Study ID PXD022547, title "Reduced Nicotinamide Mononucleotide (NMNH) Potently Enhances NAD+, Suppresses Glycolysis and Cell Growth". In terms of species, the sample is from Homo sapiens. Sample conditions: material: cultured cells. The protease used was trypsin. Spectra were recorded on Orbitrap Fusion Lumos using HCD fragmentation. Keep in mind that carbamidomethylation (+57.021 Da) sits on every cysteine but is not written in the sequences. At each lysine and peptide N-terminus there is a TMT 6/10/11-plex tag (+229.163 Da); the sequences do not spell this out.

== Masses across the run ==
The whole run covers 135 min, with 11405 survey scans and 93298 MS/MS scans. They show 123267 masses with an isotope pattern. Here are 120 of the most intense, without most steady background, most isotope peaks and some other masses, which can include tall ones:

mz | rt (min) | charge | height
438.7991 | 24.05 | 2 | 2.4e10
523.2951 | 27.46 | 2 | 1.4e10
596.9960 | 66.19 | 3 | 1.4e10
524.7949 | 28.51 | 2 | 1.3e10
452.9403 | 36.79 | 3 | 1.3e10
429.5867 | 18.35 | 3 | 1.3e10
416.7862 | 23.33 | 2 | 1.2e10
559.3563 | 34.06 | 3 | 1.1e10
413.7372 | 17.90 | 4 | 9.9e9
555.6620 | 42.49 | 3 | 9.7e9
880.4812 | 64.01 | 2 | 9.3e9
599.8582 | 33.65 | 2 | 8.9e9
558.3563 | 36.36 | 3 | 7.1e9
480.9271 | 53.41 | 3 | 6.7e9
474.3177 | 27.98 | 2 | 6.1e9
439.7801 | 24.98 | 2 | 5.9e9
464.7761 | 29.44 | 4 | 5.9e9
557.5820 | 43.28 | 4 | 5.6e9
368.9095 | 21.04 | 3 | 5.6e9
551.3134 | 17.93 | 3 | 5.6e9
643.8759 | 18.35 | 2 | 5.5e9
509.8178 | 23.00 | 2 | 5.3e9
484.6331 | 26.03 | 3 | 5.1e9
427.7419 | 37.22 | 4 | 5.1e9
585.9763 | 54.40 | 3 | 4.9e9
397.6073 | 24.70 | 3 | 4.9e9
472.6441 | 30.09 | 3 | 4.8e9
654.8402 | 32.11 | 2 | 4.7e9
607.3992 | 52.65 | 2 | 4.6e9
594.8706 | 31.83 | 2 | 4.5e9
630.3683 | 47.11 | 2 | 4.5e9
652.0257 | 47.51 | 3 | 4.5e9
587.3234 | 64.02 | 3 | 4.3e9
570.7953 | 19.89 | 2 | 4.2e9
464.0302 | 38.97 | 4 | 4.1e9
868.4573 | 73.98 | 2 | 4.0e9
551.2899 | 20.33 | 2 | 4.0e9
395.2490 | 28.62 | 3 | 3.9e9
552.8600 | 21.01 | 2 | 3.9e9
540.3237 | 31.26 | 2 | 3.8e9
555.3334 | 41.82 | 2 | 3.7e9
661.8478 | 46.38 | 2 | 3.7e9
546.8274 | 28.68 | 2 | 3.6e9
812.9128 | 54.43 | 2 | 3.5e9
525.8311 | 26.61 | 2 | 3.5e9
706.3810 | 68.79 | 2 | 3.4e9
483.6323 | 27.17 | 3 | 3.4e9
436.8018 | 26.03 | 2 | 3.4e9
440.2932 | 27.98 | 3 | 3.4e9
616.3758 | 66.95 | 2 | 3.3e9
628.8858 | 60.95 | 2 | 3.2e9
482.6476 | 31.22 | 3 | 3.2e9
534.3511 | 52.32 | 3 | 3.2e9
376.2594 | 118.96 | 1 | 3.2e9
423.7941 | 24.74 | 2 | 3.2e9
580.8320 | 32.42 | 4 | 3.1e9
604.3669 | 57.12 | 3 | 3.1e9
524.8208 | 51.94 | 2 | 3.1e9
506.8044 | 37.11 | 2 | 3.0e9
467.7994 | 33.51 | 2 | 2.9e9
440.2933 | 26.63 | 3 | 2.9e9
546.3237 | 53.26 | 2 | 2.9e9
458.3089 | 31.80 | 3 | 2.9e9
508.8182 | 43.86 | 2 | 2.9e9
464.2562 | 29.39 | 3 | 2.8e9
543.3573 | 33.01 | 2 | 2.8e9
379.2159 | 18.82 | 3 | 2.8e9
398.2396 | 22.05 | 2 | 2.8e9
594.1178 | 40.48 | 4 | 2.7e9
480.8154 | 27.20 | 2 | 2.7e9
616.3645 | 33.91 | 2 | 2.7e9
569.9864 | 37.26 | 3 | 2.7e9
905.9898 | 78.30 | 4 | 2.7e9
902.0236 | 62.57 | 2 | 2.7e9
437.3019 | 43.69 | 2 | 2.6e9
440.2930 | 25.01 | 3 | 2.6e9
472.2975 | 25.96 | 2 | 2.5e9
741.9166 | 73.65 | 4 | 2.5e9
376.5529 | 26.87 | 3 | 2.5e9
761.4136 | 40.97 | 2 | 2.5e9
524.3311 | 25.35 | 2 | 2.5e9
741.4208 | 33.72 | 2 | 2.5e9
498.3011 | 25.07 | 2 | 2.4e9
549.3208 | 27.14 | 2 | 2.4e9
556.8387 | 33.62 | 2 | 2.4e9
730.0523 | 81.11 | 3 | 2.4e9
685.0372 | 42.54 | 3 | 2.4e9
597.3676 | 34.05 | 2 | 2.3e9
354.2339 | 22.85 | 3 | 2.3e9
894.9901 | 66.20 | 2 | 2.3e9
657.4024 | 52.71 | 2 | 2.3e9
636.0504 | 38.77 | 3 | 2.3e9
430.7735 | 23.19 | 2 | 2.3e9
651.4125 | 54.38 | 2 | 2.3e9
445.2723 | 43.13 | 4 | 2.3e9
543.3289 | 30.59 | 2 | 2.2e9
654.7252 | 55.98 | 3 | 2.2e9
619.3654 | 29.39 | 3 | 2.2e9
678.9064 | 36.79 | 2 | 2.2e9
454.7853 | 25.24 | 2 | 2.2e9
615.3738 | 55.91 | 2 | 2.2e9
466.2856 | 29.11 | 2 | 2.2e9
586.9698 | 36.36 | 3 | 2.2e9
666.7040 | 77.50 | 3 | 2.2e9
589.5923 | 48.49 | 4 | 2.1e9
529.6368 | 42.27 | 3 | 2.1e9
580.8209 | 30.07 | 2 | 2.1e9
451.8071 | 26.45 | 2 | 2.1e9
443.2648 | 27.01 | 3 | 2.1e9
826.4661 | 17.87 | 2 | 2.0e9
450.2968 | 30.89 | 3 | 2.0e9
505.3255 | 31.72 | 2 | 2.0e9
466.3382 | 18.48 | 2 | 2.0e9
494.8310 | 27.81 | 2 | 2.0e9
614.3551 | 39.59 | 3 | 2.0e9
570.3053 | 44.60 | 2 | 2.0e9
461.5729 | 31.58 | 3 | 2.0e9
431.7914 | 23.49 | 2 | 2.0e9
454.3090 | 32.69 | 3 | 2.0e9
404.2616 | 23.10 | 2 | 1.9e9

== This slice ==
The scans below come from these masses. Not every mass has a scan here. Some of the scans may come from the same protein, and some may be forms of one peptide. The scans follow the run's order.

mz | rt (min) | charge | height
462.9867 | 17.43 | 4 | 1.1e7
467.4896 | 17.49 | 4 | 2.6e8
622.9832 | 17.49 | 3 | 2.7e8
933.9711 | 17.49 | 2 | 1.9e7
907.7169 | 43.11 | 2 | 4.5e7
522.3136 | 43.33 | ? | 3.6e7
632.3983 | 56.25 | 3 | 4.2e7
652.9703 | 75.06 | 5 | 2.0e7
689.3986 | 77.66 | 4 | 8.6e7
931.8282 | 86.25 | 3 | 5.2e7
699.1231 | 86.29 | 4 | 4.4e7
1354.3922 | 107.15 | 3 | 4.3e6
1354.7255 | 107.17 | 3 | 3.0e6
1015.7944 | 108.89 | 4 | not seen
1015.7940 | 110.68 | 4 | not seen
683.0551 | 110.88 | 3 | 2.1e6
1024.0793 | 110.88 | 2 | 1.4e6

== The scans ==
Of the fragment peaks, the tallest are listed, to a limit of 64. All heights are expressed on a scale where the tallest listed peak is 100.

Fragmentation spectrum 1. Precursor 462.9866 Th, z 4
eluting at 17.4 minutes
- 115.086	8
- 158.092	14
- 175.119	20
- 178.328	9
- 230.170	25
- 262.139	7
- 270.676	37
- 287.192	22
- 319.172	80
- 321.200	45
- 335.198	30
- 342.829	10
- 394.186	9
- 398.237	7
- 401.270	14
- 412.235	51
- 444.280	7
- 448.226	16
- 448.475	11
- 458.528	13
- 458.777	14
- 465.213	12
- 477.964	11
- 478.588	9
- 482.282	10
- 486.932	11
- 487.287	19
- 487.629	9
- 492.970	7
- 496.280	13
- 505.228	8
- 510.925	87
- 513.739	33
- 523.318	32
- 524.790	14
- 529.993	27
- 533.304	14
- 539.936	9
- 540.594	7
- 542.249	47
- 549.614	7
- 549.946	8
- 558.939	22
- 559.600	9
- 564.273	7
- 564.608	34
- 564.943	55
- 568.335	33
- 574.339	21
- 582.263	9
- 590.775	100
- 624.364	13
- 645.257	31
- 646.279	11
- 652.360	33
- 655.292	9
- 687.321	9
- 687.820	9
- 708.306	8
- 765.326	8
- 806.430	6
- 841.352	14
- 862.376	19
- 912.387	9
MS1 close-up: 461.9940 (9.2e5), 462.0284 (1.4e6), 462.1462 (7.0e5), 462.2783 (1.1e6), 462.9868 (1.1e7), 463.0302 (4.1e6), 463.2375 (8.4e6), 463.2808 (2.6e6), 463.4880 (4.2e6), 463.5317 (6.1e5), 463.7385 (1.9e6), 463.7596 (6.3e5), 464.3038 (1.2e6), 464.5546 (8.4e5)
Assignments:
y_1 +R: 175.119
y_3 +SG: 319.172
y_7: 645.257
y_10 2+ +AGR: 465.213
y_11 2+ +P: 513.739
y_11 3+: 342.829
y_12 2+ +G: 542.249
y_13 2+ +P: 590.775
y_13 3+: 394.186
y_14 2+ +E: 655.292
b_1 +G: 287.192
b_3 2+ +PR: 270.676
b_4 2+ +E: 335.198
b_6 2+ +PG: 412.235
b_8 2+ +PA: 496.280
b_9 2+ +G: 524.790
b_14 3+: 510.925
b_15 3+ +S: 539.936
b_16 3+ +G: 558.939
y_1-NH3: 158.092
y_9-NH3: 841.352
y_10-NH3: 912.387
y_11-NH3 2+: 505.228
y_13-NH3 2+: 582.263
b_3-NH3: 523.318
b_4-NH3: 652.360
b_6-NH3: 806.430
intact tag: 230.170
Best match: GPREPGPAGRGD[-18.0106]GDSGR
Reliability: tentative
Other candidates: GPREPGPAGRGDGD[-18.0106]SGR (tentative)
Localization is not certain.
Protein: Epiplakin (EPPK1, P58107)

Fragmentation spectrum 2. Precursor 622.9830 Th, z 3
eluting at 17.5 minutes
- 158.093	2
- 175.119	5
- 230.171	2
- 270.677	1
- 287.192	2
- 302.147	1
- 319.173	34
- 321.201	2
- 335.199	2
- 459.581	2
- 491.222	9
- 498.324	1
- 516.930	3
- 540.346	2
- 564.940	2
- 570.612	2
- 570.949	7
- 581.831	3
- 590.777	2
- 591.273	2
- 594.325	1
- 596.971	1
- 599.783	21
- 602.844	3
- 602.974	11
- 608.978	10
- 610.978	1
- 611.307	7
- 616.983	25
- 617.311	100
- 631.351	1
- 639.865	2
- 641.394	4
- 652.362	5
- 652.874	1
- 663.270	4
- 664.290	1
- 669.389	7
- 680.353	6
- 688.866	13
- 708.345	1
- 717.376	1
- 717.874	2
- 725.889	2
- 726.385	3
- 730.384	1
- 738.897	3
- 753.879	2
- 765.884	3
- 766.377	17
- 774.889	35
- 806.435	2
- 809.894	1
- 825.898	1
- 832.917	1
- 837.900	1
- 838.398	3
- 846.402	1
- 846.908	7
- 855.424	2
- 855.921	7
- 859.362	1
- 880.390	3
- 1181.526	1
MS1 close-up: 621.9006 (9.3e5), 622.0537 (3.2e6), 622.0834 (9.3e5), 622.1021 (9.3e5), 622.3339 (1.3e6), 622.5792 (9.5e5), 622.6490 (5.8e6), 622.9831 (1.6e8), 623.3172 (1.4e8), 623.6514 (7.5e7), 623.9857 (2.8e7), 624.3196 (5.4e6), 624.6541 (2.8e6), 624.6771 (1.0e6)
Assignments:
y_1 +R: 175.119
y_3 +SG: 319.173
y_5 +GD: 491.222
y_7 +GD: 663.270
y_13 2+: 599.783
b_1 +G: 287.192
b_3 +PR: 540.346
b_3 2+: 270.677
b_4 +E: 669.389
b_4 2+: 335.199
b_10 2+: 602.844
b_11 2+ +G: 631.351
b_12 2+ +D: 688.866
b_13 2+ +G: 717.376
b_14 2+ +D: 774.889
y_1-NH3: 158.093
y_3-NH3: 302.147
y_9-NH3: 859.362
y_13-NH3: 1181.526
y_13-H2O 2+: 590.777
y_13-NH3 2+: 591.273
b_4-NH3: 652.362
b_6-NH3: 806.435
b_10-NH3 2+: 594.325
b_12-NH3 2+: 680.353
b_14-H2O 2+: 765.884
b_14-NH3 2+: 766.377
b_15-NH3 2+: 809.894
b_16-NH3 2+: 838.398
a_4: 641.394
prec-H2O 3+: 616.983
prec-NH3 3+: 617.311
intact tag: 230.171
b_13 2+ isotope: 717.874
Best match: GPREPGPAGRGDGDSGR
Reliability: confident
Other candidates: none in contention
Protein: Epiplakin (EPPK1, P58107)

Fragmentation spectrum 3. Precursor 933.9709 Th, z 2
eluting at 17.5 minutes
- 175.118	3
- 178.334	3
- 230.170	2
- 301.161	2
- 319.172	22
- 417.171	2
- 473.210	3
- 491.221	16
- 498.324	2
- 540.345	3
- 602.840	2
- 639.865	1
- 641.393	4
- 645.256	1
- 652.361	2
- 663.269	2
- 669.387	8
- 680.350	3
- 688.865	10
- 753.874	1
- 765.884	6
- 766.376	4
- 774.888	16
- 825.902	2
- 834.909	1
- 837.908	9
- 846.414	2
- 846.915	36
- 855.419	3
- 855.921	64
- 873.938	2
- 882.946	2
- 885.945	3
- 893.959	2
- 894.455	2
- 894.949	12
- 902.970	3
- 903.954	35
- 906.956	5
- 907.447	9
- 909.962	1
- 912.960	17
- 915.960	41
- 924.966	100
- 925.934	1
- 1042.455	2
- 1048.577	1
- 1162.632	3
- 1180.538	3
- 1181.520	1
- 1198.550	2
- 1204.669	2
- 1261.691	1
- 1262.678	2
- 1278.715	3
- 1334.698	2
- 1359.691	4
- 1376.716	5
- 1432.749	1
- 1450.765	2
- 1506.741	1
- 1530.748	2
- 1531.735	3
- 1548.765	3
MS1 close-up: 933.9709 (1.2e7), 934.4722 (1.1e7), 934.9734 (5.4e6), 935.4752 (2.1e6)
Same neutral mass as scan 2, at another charge and at about the same time. Recurring here: scan 2's b_4, b_10 2+, b_12 2+, b_14 2+, y_1, y_3, y_5 and y_7.
Assignments:
y_1 +R: 175.118
y_3 +SG: 319.172
y_5 +GD: 491.221
y_7 +GD: 663.269
y_13: 1198.550
b_3 +GPR: 540.345
b_4 +E: 669.387
b_9: 1048.577
b_10 +R: 1204.669
b_10 2+: 602.840
b_11 +G: 1261.691
b_12 +D: 1376.716
b_12 2+: 688.865
b_14 +GD: 1548.765
b_14 2+: 774.888
b_16 2+ +SG: 846.915
y_3-H2O: 301.161
y_4-NH3: 417.171
y_5-H2O: 473.210
y_7-H2O: 645.256
y_13-H2O: 1180.538
y_13-NH3: 1181.520
b_4-NH3: 652.361
b_12-NH3: 1359.691
b_12-NH3 2+: 680.350
b_14-H2O: 1530.748
b_14-NH3: 1531.735
b_14-H2O 2+: 765.884
b_14-NH3 2+: 766.376
b_16-H2O 2+: 837.908
a_4: 641.393
prec-H2O 2+: 924.966
intact tag: 230.170
Best match: GPREPGPAGRGDGDSGR
Reliability: confident
Other candidates: none in contention
Protein: Epiplakin (EPPK1, P58107)

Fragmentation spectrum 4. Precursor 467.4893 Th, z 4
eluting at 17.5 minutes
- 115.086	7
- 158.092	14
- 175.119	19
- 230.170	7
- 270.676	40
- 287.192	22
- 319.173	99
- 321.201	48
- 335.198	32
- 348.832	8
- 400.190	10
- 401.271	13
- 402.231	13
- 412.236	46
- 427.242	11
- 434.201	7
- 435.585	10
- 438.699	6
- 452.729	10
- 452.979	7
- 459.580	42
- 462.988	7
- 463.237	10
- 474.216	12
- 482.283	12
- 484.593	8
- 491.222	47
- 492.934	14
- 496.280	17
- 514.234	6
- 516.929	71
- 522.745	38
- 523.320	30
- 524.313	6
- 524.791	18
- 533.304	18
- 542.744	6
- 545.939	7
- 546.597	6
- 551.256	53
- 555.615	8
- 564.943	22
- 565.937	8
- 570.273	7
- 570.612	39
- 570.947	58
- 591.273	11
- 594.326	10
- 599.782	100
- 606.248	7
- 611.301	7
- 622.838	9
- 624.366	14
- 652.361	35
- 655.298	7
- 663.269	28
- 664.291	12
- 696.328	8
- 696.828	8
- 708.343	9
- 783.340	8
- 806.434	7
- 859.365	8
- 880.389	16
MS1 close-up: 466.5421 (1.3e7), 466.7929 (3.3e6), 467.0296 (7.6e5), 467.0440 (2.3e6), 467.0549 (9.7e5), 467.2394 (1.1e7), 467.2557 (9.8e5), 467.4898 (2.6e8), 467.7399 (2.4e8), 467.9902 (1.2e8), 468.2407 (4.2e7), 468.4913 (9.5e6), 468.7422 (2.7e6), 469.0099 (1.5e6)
Same neutral mass as scan 3, at another charge and at about the same time. Shared peaks include scan 3's y_1, y_3, y_5 and y_7.
Assignments:
y_1 +R: 175.119
y_3 +SG: 319.173
y_4 +D: 434.201
y_5 +G: 491.222
y_6 +D: 606.248
y_7 +G: 663.269
y_9 2+ +GR: 438.699
y_10 2+ +A: 474.216
y_11 2+ +P: 522.745
y_11 3+: 348.832
y_12 2+ +G: 551.256
y_13 2+ +P: 599.782
y_13 3+: 400.190
b_1 +G: 287.192
b_3 2+ +PR: 270.676
b_4 2+ +E: 335.198
b_6 2+ +PG: 412.236
b_8 2+ +PA: 496.280
b_9 2+ +G: 524.791
b_10 3+ +R: 402.231
b_12 3+ +GD: 459.580
b_14 3+ +GD: 516.929
b_15 3+ +S: 545.939
b_16 3+ +G: 564.943
y_1-NH3: 158.092
y_9-NH3: 859.365
y_11-NH3 2+: 514.234
y_12-NH3 2+: 542.744
y_13-NH3 2+: 591.273
y_14-H2O 2+: 655.298
b_3-NH3: 523.320
b_4-NH3: 652.361
b_6-NH3: 806.434
b_10-NH3 2+: 594.326
b_11-NH3 2+: 622.838
prec-H2O 4+: 462.988
prec-NH3 4+: 463.237
intact tag: 230.170
Best match: GPREPGPAGRGDGDSGR
Reliability: confident
Other candidates: none in contention
Protein: Epiplakin (EPPK1, P58107)

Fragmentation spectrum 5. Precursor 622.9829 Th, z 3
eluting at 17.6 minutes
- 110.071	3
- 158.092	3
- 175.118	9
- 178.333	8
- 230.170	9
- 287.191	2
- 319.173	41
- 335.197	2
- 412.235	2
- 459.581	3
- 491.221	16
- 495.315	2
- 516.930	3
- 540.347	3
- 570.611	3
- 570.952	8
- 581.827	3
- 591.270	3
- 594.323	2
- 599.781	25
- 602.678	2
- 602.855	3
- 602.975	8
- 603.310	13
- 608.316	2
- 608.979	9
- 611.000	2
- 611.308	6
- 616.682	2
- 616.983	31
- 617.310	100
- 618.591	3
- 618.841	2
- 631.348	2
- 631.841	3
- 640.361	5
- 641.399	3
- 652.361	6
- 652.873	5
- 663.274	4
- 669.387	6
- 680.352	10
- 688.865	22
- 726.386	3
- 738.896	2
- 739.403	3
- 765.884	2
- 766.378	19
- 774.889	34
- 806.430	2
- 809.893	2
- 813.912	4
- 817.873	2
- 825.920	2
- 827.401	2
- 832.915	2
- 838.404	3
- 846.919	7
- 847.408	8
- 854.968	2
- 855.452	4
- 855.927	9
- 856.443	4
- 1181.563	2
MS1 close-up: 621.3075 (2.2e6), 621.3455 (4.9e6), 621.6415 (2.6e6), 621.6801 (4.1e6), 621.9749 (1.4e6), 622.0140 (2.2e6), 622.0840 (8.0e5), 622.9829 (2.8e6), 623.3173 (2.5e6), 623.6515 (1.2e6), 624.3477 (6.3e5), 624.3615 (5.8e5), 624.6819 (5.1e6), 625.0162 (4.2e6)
The same precursor as scan 2 and at about the same time. Recurring here: that scan's b_11 2+, b_12 2+, b_14 2+, y_1, y_3, y_5, y_7 and y_13 2+.
Assignments:
y_1 +R: 175.118
y_3 +SG: 319.173
y_5 +GD: 491.221
y_7 +GD: 663.274
y_13 2+: 599.781
b_1 +G: 287.191
b_3 +PR: 540.347
b_4 +E: 669.387
b_4 2+: 335.197
b_6 2+ +PG: 412.235
b_11 2+: 631.348
b_12 2+ +D: 688.865
b_14 2+ +GD: 774.889
b_16 2+ +SG: 846.919
y_1-NH3: 158.092
y_13-NH3 2+: 591.270
b_4-NH3: 652.361
b_6-NH3: 806.430
b_10-NH3 2+: 594.323
b_12-NH3 2+: 680.352
b_14-H2O 2+: 765.884
b_14-NH3 2+: 766.378
b_15-NH3 2+: 809.893
b_16-NH3 2+: 838.404
prec-H2O 3+: 616.983
prec-NH3 3+: 617.310
intact tag: 230.170
Best match: GPREPGPAGRGDGDSGR
Reliability: confident
Other candidates: none in contention
Protein: Epiplakin (EPPK1, P58107)

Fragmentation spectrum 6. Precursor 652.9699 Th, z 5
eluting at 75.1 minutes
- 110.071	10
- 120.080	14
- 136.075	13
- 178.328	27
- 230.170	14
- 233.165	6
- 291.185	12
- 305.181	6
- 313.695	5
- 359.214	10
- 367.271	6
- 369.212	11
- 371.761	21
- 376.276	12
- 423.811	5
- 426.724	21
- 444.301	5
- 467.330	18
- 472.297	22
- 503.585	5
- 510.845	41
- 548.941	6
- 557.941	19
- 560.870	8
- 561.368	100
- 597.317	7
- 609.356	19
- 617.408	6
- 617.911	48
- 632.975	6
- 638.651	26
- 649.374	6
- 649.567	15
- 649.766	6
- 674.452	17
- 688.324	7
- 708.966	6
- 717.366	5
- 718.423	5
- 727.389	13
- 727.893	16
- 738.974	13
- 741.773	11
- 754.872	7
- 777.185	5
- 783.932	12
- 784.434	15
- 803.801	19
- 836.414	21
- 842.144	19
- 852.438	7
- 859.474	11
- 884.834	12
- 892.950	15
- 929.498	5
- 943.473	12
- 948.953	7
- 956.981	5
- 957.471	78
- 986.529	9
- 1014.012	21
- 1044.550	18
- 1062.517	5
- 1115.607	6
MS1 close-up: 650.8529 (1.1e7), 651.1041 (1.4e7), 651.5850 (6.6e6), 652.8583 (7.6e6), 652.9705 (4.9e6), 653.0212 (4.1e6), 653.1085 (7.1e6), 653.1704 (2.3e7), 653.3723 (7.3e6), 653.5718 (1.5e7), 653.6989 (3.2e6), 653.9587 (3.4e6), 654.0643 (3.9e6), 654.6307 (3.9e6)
Assignments:
y_1 +K: 376.276
y_2 2+ +K: 367.271
y_3 2+ +I: 423.811
y_4 2+ +S: 467.330
y_5 2+ +S: 510.845
y_6 2+ +T: 561.368
y_7 2+ +I: 617.911
y_8 2+ +I: 674.452
y_9 2+ +E: 738.974
y_15 3+: 741.773
y_16 3+ +W: 803.801
y_17 3+ +D: 842.144
y_18 3+ +Q: 884.834
b_1 +E: 359.214
b_2 +I: 472.297
b_3 +H: 609.356
b_3 2+: 305.181
b_4 2+ +Q: 369.212
b_5 +D: 852.438
b_5 2+: 426.724
b_10 2+: 754.872
b_10 3+: 503.585
b_11 2+ +Y: 836.414
b_11 3+: 557.941
b_12 2+ +I: 892.950
b_13 2+ +E: 957.471
b_13 3+: 638.651
b_14 2+ +I: 1014.012
b_13-NH3 2+: 948.953
a_2: 444.301
prec-H2O 5+: 649.374
prec-NH3 5+: 649.567
H immonium: 110.071
Y immonium: 136.075
intact tag: 230.170
prec-NH3 5+ isotope: 649.766
Best match: EIHQDWANREYIEIITSSIKK
Reliability: confident
Other candidates: none in contention
Protein: Protein BRICK1 (BRK1, Q8WUW1)

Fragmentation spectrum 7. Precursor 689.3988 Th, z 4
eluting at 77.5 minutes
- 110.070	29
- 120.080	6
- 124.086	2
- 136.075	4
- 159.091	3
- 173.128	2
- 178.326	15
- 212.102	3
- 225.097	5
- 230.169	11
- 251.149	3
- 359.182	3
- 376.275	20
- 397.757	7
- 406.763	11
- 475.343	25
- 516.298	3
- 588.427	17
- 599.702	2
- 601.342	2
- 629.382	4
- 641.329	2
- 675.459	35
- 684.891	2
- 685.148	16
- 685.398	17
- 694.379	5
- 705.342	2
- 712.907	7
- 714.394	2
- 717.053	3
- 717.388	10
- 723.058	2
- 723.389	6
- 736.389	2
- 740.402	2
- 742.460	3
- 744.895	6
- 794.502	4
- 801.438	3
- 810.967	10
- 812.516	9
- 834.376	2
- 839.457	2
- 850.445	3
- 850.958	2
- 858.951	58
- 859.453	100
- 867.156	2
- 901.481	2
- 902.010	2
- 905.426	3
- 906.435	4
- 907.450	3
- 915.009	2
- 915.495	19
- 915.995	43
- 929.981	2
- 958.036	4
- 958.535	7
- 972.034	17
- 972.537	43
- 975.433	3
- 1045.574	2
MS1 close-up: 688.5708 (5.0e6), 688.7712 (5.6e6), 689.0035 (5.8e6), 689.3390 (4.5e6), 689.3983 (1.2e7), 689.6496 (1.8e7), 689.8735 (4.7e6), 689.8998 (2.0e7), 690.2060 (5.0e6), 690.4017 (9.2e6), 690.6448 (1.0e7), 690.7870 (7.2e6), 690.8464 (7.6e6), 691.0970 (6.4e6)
Assignments:
y_1 +K: 376.275
y_2 +V: 475.343
y_3 +I: 588.427
y_4 +S: 675.459
y_5 +H: 812.516
y_5 2+: 406.763
b_3 +AQS: 516.298
b_4 +L: 629.382
b_5 +L: 742.460
b_8 +STD: 1045.574
b_9 2+ +R: 601.342
b_12 2+ +EAS: 744.895
b_13 2+ +I: 801.438
b_14 2+ +D: 858.951
b_15 2+ +I: 915.495
b_16 2+ +L: 972.034
b_18 3+ +HS: 723.058
y_5-H2O: 794.502
y_5-H2O 2+: 397.757
b_12-NH3 2+: 736.389
b_14-NH3 2+: 850.445
prec-H2O 4+: 684.891
prec-NH3 4+: 685.148
internal HS: 225.097
internal LH: 251.149
H immonium: 110.070
intact tag: 230.169
prec-NH3 4+ isotope: 685.398
b_14 2+ isotope: 859.453
Best match: AQSLLSTDREASIDILHSIVK
Reliability: confident
Other candidates: none in contention
Protein: 26S proteasome non-ATPase regulatory subunit 11 (PSMD11, O00231)

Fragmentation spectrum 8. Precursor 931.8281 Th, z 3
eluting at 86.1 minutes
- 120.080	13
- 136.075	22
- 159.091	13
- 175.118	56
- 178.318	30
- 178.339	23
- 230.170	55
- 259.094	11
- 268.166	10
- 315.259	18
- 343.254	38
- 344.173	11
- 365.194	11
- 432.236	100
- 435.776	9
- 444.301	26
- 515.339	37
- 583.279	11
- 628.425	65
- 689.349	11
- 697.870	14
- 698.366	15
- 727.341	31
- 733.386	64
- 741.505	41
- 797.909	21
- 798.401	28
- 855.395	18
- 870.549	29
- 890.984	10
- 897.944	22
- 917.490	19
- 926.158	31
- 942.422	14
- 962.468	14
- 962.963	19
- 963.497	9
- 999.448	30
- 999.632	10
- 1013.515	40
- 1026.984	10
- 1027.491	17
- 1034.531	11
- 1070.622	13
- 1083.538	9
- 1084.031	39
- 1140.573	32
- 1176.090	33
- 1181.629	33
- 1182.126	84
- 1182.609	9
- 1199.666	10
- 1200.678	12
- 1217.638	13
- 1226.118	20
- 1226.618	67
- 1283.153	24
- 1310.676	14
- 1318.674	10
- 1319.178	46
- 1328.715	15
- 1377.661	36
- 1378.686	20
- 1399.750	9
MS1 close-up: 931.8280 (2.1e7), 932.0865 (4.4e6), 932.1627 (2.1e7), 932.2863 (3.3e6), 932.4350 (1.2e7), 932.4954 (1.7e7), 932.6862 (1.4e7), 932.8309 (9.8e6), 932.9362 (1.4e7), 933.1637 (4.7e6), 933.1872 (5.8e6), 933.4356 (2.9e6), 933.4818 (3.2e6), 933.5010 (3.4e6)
Assignments:
y_1 +R: 175.118
y_3 +AW: 432.236
y_8: 1013.515
y_12 2+: 697.870
y_13 2+ +A: 733.386
y_14 2+ +E: 797.909
y_16 2+ +AE: 897.944
y_17 2+ +E: 962.468
y_18 2+ +E: 1026.984
y_19 2+ +I: 1083.538
y_22 2+ +TAI: 1226.118
b_1 +L: 343.254
b_2 +T: 444.301
b_3 +A: 515.339
b_4 +I: 628.425
b_5 +I: 741.505
b_6 +E: 870.549
b_8 +EA: 1070.622
b_9 +E: 1199.666
b_10 +E: 1328.715
b_11 +A: 1399.750
b_15 2+: 890.984
b_20 2+: 1181.629
y_2-NH3: 344.173
y_12-NH3 2+: 689.349
a_1: 315.259
prec-NH3 3+: 926.158
internal EE: 259.094
W immonium: 159.091
intact tag: 230.170
y_12 2+ isotope: 698.366
y_17 2+ isotope: 962.963
y_18 2+ isotope: 1027.491
b_20 2+ isotope: 1182.126
b_9 isotope: 1200.678
Best match: LTAIIEEAEEAPGARPQLQDAWR
Reliability: confident
Other candidates: none in contention
Protein: Epiplakin (EPPK1, P58107)

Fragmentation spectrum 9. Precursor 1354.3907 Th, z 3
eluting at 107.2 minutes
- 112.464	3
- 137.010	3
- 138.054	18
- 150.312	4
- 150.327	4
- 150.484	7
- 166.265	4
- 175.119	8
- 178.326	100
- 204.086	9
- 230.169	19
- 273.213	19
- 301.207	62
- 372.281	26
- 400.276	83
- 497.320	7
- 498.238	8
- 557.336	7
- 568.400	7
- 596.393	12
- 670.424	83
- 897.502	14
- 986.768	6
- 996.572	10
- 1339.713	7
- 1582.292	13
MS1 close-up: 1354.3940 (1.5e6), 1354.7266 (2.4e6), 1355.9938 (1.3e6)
Assignments:
y_1 +R: 175.119
y_5: 557.336
y_6 +L: 670.424
b_1 +A: 301.207
b_2 +V: 400.276
b_4 +PV: 596.393
b_6 +WD: 897.502
b_7 +V: 996.572
a_1: 273.213
a_2: 372.281
a_4: 568.400
internal PVWD: 498.238
intact tag: 230.169
Best match: AVPVWDVLASGYVSGAAREELLAEFGSGTLDLPALTR picked at isotope +1
Reliability: fairly confident
Other candidates: none in contention
Protein: Epiplakin (EPPK1, P58107)

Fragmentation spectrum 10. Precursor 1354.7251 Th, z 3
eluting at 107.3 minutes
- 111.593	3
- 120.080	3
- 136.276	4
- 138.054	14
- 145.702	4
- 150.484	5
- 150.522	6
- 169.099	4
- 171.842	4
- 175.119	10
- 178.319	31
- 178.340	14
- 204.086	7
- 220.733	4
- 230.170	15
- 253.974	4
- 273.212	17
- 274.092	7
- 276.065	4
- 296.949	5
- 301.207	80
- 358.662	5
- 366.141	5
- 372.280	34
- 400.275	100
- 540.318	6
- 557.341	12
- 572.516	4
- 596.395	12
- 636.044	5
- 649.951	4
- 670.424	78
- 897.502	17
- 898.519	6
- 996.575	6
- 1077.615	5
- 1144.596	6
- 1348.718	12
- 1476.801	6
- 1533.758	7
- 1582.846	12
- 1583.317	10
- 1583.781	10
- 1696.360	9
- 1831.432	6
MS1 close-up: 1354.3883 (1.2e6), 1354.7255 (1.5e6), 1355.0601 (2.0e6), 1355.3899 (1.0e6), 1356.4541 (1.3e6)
Assignments:
y_1 +R: 175.119
y_5: 557.341
y_6 +L: 670.424
b_1 +A: 301.207
b_2 +V: 400.275
b_4 +PV: 596.395
b_6 +WD: 897.502
b_7 +V: 996.575
y_5-NH3: 540.318
b_24-NH3 2+: 1348.718
a_1: 273.212
a_2: 372.280
internal PA: 169.099
F immonium: 120.080
intact tag: 230.170
Best match: AVPVWDVLASGYVSGAAREELLAEFGSGTLDLPALTR picked at isotope +2
Reliability: fairly confident
Other candidates: none in contention
Protein: Epiplakin (EPPK1, P58107)

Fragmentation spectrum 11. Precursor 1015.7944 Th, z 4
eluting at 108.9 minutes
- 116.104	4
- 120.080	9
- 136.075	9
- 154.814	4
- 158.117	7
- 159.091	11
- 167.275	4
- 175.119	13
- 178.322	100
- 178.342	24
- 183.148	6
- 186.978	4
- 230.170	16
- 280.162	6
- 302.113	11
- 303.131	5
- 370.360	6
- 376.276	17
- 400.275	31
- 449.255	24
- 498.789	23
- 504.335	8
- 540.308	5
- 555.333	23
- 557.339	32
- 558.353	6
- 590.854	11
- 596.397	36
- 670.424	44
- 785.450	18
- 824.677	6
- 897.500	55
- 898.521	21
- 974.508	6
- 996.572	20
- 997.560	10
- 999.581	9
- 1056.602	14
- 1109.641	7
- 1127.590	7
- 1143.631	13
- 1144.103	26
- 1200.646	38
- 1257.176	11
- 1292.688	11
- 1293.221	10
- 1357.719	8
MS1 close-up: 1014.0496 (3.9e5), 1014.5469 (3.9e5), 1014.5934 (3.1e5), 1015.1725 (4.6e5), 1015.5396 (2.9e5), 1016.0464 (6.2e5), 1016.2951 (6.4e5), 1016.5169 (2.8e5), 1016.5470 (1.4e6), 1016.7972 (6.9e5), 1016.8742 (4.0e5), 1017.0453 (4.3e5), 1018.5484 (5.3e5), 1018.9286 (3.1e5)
Assignments:
y_1 +R: 175.119
y_5: 557.339
y_6 +L: 670.424
y_7 +D: 785.450
y_8 +L: 898.521
y_9 +T: 999.581
y_10 +G: 1056.602
y_11 +S: 1143.631
y_12 +G: 1200.646
b_2 +AV: 400.275
b_4 +PV: 596.397
b_6 +WD: 897.500
b_7 +V: 996.572
b_8 +L: 1109.641
b_20 2+: 1144.103
b_22 2+ +LL: 1257.176
b_23 2+ +A: 1292.688
y_5-NH3: 540.308
internal WD: 302.113
internal GSGT: 303.131
F immonium: 120.080
Y immonium: 136.075
W immonium: 159.091
intact tag: 230.170
Best match: AVPVWDVLASGYVSGAAREELLAEFGSGTLDLPALTR
Reliability: fairly confident
Other candidates: none in contention
Protein: Epiplakin (EPPK1, P58107)

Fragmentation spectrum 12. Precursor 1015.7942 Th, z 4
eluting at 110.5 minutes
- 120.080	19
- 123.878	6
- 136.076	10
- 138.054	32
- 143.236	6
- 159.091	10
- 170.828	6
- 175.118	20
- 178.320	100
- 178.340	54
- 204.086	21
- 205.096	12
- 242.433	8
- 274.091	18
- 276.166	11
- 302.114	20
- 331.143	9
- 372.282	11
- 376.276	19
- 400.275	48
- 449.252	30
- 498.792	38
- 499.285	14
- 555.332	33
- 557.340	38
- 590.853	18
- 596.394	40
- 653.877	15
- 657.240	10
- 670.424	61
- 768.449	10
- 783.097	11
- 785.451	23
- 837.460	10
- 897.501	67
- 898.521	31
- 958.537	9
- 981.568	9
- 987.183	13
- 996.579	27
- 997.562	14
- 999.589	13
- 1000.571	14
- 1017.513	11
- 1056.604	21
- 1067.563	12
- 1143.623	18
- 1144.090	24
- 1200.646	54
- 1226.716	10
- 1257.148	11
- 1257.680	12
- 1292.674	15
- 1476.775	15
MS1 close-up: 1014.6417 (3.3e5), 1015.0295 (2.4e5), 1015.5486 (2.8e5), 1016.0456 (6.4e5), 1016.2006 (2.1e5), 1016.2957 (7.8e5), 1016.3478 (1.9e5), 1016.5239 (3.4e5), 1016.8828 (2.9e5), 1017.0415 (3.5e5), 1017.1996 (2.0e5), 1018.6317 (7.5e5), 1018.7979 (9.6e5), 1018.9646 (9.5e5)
Same precursor as scan 11, but 2 min later. Shared peaks include that scan's y_5, y_6, y_7, y_8, y_9, y_10, y_11 and y_12.
Assignments:
y_1 +R: 175.118
y_2 +T: 276.166
y_5 +PAL: 557.340
y_6 +L: 670.424
y_7 +D: 785.451
y_8 +L: 898.521
y_9 +T: 999.589
y_10 +G: 1056.604
y_11 +S: 1143.623
y_12 +G: 1200.646
y_14 +EF: 1476.775
b_2 +AV: 400.275
b_4 +PV: 596.394
b_6 +WD: 897.501
b_7 +V: 996.579
b_20 2+: 1144.090
y_9-H2O: 981.568
a_2: 372.282
internal FG: 205.096
internal WD: 302.114
F immonium: 120.080
Y immonium: 136.076
W immonium: 159.091
Best match: AVPVWDVLASGYVSGAAREELLAEFGSGTLDLPALTR
Reliability: fairly confident
Other candidates: none in contention
Protein: Epiplakin (EPPK1, P58107)

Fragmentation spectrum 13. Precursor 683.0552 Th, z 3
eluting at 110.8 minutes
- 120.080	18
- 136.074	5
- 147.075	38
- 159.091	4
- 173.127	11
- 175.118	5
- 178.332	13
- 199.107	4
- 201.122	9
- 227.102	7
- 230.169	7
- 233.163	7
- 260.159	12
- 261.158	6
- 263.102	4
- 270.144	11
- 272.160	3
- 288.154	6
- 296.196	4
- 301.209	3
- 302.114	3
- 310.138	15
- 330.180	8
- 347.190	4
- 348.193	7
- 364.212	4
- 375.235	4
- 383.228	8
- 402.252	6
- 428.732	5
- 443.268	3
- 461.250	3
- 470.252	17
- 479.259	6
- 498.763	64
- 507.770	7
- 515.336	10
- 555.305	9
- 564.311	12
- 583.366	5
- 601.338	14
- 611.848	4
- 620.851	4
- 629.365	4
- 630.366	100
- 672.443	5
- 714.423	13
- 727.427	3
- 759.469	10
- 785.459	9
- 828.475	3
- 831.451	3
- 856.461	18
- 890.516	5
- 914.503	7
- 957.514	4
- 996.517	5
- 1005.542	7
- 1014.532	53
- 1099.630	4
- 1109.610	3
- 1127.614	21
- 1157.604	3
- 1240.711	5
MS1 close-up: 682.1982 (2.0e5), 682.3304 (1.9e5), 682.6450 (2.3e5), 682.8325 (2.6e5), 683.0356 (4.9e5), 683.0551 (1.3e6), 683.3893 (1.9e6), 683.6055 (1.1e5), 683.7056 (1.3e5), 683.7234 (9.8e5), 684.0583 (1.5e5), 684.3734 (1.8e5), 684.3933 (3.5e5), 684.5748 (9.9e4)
Assignments:
y_1 +Q: 147.075
y_2 +L: 260.159
y_3 +S: 347.190
b_1 +A: 301.209
b_2 +T: 402.252
b_3 +L: 515.336
b_4 +D: 630.366
b_5 +P: 727.427
b_6 +E: 856.461
b_7 +T: 957.514
b_8 +G: 1014.532
b_9 +L: 1127.614
b_10 +L: 1240.711
b_8-H2O: 996.517
b_9-H2O: 1109.610
internal LS-CO: 173.127
internal PE-CO: 199.107
internal LS: 201.122
internal PE: 227.102
internal LF-CO: 233.163
internal LF: 261.158
internal SLS-H2O: 270.144
internal TGL: 272.160
internal SLS: 288.154
internal FLS-H2O: 330.180
internal FLS: 348.193
F immonium: 120.080
intact tag: 230.169
Best match: ATLDPETGLLFLSLSLQ
Reliability: confident
Other candidates: none in contention
Protein: Epiplakin (EPPK1, P58107)
Another precursor seems to contribute: EIEIAEQDMSALISLR, 3+, precursor 683.03. Ions: y_1 175.118, y_3 375.235, b_3 601.338, y_6 672.443, b_4 714.423, y_7 759.469, b_5 785.459, y_8 890.516, b_6 914.503, y_9 1005.542

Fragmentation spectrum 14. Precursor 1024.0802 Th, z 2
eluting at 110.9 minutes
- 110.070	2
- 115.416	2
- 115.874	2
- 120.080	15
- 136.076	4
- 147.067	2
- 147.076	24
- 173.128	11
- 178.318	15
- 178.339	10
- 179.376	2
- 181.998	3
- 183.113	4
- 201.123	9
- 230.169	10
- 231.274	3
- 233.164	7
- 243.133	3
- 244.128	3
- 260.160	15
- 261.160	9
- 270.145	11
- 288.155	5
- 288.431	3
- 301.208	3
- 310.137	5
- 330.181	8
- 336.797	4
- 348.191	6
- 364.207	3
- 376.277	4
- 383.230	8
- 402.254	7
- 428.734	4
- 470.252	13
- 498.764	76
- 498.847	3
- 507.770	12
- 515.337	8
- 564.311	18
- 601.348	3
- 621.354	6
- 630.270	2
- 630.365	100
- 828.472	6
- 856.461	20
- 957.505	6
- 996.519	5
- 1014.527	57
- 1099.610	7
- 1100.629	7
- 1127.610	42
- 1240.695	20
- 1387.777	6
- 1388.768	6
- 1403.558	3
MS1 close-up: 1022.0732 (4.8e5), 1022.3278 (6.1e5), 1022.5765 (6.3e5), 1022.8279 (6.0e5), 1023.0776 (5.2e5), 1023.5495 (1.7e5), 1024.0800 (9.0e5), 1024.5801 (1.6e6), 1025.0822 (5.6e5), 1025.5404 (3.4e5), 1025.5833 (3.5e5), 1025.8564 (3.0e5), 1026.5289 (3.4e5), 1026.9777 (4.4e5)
The same neutral mass as scan 13, at another charge and at about the same time. The peaks in common include scan 13's b_4, b_6, b_7, b_8, b_9, b_10, y_1 and y_2.
Assignments:
y_1 +Q: 147.076
y_2 +L: 260.160
b_1 +A: 301.208
b_2 +T: 402.254
b_3 +L: 515.337
b_4 +D: 630.365
b_6 +PE: 856.461
b_7 +T: 957.505
b_8 +G: 1014.527
b_9 +L: 1127.610
b_10 +L: 1240.695
y_2-NH3: 243.133
b_8-H2O: 996.519
a_9: 1099.610
internal LS-CO: 173.128
internal LS-H2O: 183.113
internal LS: 201.123
internal LF-CO: 233.164
internal LF: 261.160
internal SLS-H2O: 270.145
internal SLS: 288.155
internal FLS-H2O: 330.181
internal FLS: 348.191
F immonium: 120.080
intact tag: 230.169
Best match: ATLDPETGLLFLSLSLQ
Reliability: confident
Other candidates: none in contention
Protein: Epiplakin (EPPK1, P58107)

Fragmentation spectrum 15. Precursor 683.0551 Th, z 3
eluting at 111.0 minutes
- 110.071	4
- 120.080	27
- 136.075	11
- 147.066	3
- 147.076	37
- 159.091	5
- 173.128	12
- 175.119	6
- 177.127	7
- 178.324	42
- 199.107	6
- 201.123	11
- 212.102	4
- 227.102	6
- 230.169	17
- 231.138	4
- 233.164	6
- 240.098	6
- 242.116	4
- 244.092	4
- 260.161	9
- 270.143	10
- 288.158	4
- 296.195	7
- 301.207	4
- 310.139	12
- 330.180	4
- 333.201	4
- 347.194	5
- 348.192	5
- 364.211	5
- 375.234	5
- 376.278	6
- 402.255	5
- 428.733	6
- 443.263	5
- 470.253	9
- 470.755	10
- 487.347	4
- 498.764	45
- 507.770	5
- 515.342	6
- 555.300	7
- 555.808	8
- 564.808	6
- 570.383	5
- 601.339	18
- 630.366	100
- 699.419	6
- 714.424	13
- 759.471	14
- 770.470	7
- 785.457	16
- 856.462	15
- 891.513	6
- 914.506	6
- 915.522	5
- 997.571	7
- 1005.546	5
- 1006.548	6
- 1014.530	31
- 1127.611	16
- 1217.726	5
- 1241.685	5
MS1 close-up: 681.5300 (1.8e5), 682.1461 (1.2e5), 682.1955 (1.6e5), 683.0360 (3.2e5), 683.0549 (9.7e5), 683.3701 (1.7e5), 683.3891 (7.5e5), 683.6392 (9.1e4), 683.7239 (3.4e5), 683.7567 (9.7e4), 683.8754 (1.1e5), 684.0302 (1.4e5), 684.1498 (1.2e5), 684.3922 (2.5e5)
The same precursor as scan 13 and at about the same time. Shared peaks include scan 13's b_3, b_4, b_6, b_8, b_9, y_1, y_2 and y_3.
Assignments:
y_1 +Q: 147.076
y_2 +L: 260.161
y_3 +S: 347.194
b_1 +A: 301.207
b_2 +T: 402.255
b_3 +L: 515.342
b_4 +D: 630.366
b_6 +PE: 856.462
b_8 +TG: 1014.530
b_9 +L: 1127.611
a_3: 487.347
internal SLS-H2O: 270.143
internal SLS: 288.158
internal FLS-H2O: 330.180
internal FLS: 348.192
F immonium: 120.080
intact tag: 230.169
Best match: ATLDPETGLLFLSLSLQ
Reliability: confident
Other candidates: none in contention
Protein: Epiplakin (EPPK1, P58107)
Another precursor seems to contribute: EIEIAEQDMSALISLR, 3+, precursor 683.03. Ions: y_1 175.119, y_3 375.234, b_3 601.339, b_4 714.424, y_7 759.471, b_5 785.457, b_6 914.506, y_9 1005.546

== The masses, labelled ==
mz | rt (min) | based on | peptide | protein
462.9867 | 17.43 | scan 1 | GPREPGPAGRGD[-18.0106]GDSGR (site uncertain) | EPPK1
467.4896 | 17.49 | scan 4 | GPREPGPAGRGDGDSGR | EPPK1
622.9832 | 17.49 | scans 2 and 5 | GPREPGPAGRGDGDSGR | EPPK1
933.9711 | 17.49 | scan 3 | GPREPGPAGRGDGDSGR | EPPK1
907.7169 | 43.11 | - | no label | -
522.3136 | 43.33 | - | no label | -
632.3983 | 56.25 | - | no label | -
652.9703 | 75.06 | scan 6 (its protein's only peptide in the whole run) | EIHQDWANREYIEIITSSIKK | BRK1 (rests on one peptide)
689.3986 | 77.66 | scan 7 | AQSLLSTDREASIDILHSIVK | PSMD11
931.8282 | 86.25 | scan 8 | LTAIIEEAEEAPGARPQLQDAWR | EPPK1
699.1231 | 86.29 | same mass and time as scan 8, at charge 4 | LTAIIEEAEEAPGARPQLQDAWR | EPPK1
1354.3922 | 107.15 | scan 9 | AVPVWDVLASGYVSGAAREELLAEFGSGTLDLPALTR picked at isotope +1 | EPPK1
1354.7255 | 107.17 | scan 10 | AVPVWDVLASGYVSGAAREELLAEFGSGTLDLPALTR picked at isotope +2 | EPPK1
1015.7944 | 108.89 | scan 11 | AVPVWDVLASGYVSGAAREELLAEFGSGTLDLPALTR | EPPK1
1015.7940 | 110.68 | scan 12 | AVPVWDVLASGYVSGAAREELLAEFGSGTLDLPALTR | EPPK1
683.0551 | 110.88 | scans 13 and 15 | ATLDPETGLLFLSLSLQ | EPPK1
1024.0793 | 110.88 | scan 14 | ATLDPETGLLFLSLSLQ | EPPK1

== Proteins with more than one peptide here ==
- Scans 1, 2, 3, 4, 5, 8, 9, 10, 11, 12, 13, 14 and 15: 4 peptides of Epiplakin (EPPK1, P58107). These scans cover residues 2571-2610, 4670-4706 and 5072-5088 of its 5088 residues.